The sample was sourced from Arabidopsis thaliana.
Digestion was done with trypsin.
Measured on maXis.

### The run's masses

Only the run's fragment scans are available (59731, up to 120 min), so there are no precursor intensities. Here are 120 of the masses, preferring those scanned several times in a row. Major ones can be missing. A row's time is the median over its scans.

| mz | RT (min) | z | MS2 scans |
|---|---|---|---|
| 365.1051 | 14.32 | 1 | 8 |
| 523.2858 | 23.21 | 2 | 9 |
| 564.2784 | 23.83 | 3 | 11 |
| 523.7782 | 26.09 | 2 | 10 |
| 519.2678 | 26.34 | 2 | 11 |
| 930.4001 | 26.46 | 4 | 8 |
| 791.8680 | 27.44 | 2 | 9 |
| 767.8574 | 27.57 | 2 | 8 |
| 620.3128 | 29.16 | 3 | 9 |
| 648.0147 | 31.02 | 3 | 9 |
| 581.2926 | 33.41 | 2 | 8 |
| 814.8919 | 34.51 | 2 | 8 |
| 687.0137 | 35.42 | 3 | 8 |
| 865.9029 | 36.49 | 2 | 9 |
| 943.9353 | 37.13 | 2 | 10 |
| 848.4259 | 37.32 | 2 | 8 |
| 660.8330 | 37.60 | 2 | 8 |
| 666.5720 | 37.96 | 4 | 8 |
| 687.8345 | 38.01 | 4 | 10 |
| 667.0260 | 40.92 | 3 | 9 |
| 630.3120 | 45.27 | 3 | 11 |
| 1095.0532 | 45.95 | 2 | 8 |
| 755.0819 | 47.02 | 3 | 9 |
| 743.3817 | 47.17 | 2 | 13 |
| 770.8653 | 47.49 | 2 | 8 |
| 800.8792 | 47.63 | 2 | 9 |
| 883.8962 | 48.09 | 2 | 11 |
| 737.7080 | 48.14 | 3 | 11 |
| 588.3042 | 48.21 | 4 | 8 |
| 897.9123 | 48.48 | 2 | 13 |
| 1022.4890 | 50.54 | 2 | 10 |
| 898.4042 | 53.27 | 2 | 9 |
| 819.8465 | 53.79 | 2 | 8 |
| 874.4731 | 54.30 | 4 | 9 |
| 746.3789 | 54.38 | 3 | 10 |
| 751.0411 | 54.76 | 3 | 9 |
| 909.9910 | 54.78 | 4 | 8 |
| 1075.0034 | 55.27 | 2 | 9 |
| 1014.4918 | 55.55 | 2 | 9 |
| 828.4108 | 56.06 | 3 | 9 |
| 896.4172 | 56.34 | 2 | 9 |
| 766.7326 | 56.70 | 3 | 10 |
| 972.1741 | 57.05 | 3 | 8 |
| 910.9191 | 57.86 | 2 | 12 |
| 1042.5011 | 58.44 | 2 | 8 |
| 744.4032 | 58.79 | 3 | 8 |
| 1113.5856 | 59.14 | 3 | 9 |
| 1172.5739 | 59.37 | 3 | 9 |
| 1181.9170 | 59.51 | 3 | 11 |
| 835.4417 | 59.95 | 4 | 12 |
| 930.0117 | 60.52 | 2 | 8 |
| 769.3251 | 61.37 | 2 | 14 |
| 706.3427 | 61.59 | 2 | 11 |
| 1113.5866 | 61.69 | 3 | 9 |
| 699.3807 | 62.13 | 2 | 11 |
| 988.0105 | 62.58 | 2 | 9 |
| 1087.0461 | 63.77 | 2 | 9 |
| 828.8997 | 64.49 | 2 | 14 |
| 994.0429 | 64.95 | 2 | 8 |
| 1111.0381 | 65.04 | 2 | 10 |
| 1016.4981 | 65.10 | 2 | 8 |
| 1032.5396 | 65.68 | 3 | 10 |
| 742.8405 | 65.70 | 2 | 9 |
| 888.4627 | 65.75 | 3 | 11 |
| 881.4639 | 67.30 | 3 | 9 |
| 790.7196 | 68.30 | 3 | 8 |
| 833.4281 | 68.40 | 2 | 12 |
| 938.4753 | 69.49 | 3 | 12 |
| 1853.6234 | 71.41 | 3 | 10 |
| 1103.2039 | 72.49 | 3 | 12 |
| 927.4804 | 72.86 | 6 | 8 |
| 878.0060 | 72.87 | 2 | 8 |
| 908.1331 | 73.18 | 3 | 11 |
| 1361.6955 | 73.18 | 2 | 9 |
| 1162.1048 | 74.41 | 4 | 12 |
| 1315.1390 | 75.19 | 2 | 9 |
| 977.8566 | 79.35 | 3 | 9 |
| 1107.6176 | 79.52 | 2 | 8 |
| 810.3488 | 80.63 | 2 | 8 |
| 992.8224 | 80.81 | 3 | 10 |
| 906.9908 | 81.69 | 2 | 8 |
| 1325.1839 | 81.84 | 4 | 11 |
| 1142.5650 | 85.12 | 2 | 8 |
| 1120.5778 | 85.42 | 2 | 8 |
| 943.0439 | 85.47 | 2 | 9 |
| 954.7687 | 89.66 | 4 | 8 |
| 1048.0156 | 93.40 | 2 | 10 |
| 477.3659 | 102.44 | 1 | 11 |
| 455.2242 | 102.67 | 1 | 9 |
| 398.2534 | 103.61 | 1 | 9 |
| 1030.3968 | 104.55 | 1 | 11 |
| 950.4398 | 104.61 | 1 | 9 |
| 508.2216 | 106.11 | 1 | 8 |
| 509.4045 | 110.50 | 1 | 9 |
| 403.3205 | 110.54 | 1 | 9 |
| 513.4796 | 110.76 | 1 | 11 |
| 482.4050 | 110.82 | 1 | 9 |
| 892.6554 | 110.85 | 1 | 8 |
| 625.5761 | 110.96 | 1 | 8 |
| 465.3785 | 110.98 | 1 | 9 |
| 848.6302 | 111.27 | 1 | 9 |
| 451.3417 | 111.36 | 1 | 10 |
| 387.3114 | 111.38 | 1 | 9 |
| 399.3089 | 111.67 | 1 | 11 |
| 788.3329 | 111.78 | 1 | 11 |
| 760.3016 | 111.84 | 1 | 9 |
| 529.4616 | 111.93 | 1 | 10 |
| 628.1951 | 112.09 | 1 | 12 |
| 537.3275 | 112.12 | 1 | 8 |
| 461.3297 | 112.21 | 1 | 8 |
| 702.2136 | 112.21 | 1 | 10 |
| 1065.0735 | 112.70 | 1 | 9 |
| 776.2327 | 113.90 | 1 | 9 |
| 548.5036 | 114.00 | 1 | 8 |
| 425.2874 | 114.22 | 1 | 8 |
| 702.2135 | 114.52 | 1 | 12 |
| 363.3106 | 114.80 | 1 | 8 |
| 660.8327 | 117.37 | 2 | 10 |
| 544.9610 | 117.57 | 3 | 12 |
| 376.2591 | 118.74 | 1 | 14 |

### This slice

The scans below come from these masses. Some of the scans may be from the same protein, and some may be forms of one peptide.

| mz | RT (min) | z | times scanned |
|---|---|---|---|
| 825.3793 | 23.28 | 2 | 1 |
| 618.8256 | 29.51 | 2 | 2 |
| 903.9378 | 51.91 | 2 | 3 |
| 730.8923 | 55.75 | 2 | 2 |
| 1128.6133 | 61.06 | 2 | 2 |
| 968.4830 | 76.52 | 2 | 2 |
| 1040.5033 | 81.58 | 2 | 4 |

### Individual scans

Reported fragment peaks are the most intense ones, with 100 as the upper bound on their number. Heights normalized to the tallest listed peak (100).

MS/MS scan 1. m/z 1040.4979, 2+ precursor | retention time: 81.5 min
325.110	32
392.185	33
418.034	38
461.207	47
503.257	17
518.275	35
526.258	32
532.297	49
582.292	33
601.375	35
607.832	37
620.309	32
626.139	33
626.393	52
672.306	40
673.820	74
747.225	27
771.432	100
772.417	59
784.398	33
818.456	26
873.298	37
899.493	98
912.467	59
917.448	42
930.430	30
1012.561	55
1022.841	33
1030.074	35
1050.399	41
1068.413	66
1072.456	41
Fragment assignments: 771.432 -> y7, 899.493 -> y8, 1012.561 -> y9, 1050.399 -> b9-18, 1068.413 -> b9
Interpretation: DYVDSMDELLQPLVDEAK, probability 60%

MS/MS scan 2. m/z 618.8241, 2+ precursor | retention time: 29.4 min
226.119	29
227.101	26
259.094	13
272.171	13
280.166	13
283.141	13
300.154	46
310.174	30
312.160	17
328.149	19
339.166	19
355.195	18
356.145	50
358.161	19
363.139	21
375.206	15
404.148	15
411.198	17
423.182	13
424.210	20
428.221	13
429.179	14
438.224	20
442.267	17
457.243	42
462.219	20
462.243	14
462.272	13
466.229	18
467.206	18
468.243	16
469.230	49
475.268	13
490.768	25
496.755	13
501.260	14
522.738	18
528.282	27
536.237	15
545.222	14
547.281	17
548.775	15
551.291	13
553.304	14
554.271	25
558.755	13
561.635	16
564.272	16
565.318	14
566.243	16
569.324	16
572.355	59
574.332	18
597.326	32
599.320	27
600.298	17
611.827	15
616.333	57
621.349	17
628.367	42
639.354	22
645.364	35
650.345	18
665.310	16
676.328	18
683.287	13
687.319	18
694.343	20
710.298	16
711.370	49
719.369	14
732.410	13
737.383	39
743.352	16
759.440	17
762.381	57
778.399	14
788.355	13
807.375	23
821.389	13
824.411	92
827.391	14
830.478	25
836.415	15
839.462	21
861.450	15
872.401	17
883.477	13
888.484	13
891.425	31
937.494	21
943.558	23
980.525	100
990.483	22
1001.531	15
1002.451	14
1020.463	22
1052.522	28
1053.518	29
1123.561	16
Fragment assignments: 300.154 -> b3, 462.272 -> y4, 650.345 -> y6, 719.369 -> y7-18, 737.383 -> y7, 807.375 -> y8-17, 824.411 -> y8, 937.494 -> y9, 1052.522 -> y10, 1053.518 -> y10 M+1, 1123.561 -> y11
Interpretation: LADLSSSTSVTR, probability 90%

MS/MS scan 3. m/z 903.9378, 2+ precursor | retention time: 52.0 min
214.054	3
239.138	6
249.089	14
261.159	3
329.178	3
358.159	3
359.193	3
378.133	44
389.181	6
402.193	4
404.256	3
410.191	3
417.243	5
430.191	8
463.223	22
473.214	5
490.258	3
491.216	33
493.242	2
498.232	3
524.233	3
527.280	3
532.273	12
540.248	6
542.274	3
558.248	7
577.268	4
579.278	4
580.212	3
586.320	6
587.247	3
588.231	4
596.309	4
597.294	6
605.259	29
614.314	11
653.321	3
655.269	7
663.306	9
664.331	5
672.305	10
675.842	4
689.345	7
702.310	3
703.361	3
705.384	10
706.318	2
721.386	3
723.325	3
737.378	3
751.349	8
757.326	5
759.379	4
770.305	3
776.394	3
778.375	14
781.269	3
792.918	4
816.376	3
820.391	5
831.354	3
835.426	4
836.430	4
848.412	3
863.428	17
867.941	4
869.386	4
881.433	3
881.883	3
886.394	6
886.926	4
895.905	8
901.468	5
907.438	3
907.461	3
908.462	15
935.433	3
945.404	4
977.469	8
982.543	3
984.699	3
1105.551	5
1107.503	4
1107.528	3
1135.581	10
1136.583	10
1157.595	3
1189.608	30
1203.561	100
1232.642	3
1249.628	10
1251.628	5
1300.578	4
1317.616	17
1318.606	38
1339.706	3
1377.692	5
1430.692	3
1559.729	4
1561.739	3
Fragment assignments: 404.256 -> y4, 430.191 -> b4, 463.223 -> y8^2, 540.248 -> b5-18, 558.248 -> b5, 655.269 -> b6-17, 664.331 -> y6, 672.305 -> b6, 689.345 -> y12^2, 751.349 -> b7-18, 778.375 -> y7, 907.438 -> y8-18, 1135.581 -> y10, 1136.583 -> y10 M+1, 1249.628 -> y11, 1377.692 -> y12
Interpretation: SENVQNPLFNMEGSLK, probability 90%
Another precursor seems to contribute: TM[Oxidation]EINPENSIMDELR, charge 2, m/z 904.41; its peaks: 249.089 -> b2, 378.133 -> b3, 417.243 -> y3, 491.216 -> b4, 532.273 -> y4, 605.259 -> b5, 702.310 -> b6, 776.394 -> y6, 831.354 -> b7, 863.428 -> y7, 945.404 -> b8, 977.469 -> y8, 1203.561 -> y10, 1317.616 -> y11, 1430.692 -> y12, 1559.729 -> y13

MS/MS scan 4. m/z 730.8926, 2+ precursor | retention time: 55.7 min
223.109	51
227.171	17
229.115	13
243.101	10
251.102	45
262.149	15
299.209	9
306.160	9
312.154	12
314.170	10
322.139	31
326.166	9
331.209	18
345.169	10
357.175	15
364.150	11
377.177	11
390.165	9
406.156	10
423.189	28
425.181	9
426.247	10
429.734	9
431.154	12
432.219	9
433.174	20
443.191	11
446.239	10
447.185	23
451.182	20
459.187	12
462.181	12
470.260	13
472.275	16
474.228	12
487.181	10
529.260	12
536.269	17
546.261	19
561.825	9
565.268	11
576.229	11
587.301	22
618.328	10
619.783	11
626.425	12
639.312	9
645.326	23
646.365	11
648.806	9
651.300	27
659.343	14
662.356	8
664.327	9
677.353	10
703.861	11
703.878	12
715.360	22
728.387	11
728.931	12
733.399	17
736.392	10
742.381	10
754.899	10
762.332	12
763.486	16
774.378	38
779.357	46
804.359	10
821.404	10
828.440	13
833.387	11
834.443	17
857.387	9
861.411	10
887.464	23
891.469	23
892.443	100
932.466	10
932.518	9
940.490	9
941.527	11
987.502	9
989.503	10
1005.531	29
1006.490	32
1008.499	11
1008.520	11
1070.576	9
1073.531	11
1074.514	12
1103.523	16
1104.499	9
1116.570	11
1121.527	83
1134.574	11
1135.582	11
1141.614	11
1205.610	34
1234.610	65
Fragment assignments: 227.171 -> b2, 306.160 -> y2, 446.239 -> y8^2, 646.365 -> y5, 728.387 -> b7, 733.399 -> y6, 834.443 -> y7, 891.469 -> y8, 1006.490 -> y9, 1103.523 -> y10-18, 1104.499 -> y10-17, 1121.527 -> y10, 1234.610 -> y11
Interpretation: ILLDDGTSNILMR, probability 99%

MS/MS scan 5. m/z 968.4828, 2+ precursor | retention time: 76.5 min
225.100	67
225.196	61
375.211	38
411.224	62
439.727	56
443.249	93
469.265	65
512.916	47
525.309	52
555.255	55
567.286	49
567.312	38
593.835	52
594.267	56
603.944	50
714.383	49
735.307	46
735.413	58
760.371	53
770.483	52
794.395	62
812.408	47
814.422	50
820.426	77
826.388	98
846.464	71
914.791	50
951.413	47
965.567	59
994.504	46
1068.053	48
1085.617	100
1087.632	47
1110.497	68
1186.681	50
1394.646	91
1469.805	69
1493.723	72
Fragment assignments: 443.249 -> b4, 555.255 -> y10^2, 794.395 -> y7, 1394.646 -> y13, 1493.723 -> y14
Interpretation: LDTLVGDIEDAVM[Oxidation]SSLNK, probability 60%

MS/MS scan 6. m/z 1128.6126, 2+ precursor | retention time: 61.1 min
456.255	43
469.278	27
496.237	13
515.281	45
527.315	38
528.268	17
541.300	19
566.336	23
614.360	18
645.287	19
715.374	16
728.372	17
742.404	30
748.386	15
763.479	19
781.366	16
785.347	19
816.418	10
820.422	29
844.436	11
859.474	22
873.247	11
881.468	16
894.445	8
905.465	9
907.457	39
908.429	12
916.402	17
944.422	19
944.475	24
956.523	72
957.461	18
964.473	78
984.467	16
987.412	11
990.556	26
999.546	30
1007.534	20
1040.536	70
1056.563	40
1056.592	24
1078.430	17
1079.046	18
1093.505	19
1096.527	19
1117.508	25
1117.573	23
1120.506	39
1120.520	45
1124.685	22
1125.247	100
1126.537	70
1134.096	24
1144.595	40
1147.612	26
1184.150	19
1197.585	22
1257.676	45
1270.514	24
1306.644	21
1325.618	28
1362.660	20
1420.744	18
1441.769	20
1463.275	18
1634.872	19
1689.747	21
Fragment assignments: 527.315 -> b5, 742.404 -> b7, 816.418 -> y7, 944.475 -> y8, 999.546 -> b10, 1040.536 -> y9-17, 1144.595 -> y10, 1257.676 -> y11
Interpretation: VQSLVSQSGILSLQEDGNLLR, probability 90%

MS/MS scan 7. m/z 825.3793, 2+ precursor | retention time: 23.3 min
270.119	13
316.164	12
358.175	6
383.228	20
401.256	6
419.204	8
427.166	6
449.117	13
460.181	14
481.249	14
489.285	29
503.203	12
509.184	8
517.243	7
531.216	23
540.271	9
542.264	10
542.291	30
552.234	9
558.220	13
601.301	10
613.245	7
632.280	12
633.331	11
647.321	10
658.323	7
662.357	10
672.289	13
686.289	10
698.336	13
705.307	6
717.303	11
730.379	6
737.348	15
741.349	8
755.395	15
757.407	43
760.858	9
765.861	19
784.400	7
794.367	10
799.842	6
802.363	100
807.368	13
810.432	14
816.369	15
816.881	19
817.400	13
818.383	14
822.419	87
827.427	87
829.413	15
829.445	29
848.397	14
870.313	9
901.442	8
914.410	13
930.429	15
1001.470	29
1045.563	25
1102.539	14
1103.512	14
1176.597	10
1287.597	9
Fragment assignments: 358.175 -> int NATA, 460.181 -> b4-17, 503.203 -> y4-17, 531.216 -> b5-17, 705.307 -> y6, 802.363 -> y7, 816.369 -> precursor-18^2, 816.881 -> precursor-17^2, 848.397 -> b8, 930.429 -> y8, 1001.470 -> y9, 1287.597 -> y12
Interpretation: QSFNATAQPANDETR, probability 90%

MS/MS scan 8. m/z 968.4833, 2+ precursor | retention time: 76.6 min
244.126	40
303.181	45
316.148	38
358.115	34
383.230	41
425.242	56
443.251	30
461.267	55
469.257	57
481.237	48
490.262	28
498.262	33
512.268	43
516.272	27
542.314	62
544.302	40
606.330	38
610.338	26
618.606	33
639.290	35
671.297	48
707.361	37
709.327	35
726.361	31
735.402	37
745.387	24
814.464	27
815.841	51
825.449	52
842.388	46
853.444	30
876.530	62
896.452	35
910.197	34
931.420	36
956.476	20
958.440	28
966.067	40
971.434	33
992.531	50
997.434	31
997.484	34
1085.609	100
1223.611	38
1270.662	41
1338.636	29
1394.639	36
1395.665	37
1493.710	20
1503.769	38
Fragment assignments: 244.126 -> y2-17, 425.242 -> b4-18, 443.251 -> b4, 461.267 -> y4, 542.314 -> b5, 956.476 -> b9, 1223.611 -> b12-18, 1394.639 -> y13, 1493.710 -> y14
Interpretation: LDTLVGDIEDAVM[Oxidation]SSLNK, probability 60%

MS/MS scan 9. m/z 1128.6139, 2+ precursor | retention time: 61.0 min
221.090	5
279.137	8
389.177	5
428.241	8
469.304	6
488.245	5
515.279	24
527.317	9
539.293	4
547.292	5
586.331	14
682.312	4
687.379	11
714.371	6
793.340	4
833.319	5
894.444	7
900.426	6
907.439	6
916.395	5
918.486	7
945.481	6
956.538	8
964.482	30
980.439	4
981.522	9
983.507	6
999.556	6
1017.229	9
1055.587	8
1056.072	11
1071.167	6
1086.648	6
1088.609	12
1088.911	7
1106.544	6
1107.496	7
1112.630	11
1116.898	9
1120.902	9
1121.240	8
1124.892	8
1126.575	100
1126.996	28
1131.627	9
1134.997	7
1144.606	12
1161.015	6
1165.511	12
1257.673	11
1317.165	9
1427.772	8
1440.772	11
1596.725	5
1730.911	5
Same precursor as scan 6 and at about the same time. The peaks in common include scan 6's b5, b10, y10 and y11.
Fragment assignments: 527.317 -> b5, 687.379 -> y6, 981.522 -> b10-18, 999.556 -> b10, 1112.630 -> b11, 1126.575 -> y10-18, 1144.606 -> y10, 1257.673 -> y11, 1427.772 -> y13
Interpretation: VQSLVSQSGILSLQEDGNLLR, probability 90%

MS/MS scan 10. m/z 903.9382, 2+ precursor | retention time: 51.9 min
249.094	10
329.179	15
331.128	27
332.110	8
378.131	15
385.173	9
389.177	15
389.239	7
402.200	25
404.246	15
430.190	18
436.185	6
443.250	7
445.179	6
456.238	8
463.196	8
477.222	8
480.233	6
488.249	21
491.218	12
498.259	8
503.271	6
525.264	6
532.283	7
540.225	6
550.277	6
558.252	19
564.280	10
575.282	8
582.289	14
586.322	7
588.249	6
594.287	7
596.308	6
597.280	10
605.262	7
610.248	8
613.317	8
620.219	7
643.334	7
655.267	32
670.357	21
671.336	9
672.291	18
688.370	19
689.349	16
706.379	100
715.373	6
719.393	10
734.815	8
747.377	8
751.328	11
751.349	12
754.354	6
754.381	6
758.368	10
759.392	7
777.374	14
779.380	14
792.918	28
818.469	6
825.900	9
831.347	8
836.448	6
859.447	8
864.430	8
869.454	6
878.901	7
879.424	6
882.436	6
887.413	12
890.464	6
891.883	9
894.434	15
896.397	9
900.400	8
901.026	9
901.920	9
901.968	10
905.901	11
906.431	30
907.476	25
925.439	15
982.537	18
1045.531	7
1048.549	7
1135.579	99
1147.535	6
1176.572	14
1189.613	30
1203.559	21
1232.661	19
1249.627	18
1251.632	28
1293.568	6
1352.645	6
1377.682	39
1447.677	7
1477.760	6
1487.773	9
Same precursor as scan 3 and at about the same time. The peaks in common include scan 3's b4, b5, b6, y4, y10, y11, y12 and y12^2.
Fragment assignments: 331.128 -> b3, 402.200 -> a4, 404.246 -> y4, 430.190 -> b4, 558.252 -> b5, 655.267 -> b6-17, 672.291 -> b6, 689.349 -> y12^2, 751.328 -> b7-18, 864.430 -> b8-18, 882.436 -> b8, 925.439 -> y8, 1135.579 -> y10, 1249.627 -> y11, 1377.682 -> y12
Interpretation: SENVQNPLFNMEGSLK, probability 90%
Another precursor seems to contribute: NTLLIMTSNVGSSVIEK, charge 2, m/z 903.49; its peaks: 329.179 -> b3, 389.239 -> y3, 719.393 -> y7, 1251.632 -> y12

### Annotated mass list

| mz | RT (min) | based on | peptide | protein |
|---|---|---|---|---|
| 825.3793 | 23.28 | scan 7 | QSFNATAQPANDETR | SCYL2A |
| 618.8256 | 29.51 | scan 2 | LADLSSSTSVTR | MAG2 |
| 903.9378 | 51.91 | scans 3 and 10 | SENVQNPLFNMEGSLK | MAG2 |
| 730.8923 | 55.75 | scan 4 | ILLDDGTSNILMR | TWD40-2 |
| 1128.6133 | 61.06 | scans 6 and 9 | VQSLVSQSGILSLQEDGNLLR | MAG2 |
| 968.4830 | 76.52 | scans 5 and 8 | LDTLVGDIEDAVM[Oxidation]SSLNK (uncertain) | MAG2, if the peptide is right |
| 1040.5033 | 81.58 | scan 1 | DYVDSMDELLQPLVDEAK (uncertain) | MAG2, if the peptide is right |

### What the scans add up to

- Scans 2, 3, 6, 9 and 10: 3 peptides of RINT1-like protein MAG2 (MAG2, Q9STU3). These scans cover residues 84-95, 244-259 and 417-437 of its 795 residues. Scans 1, 5 and 8 may belong here too.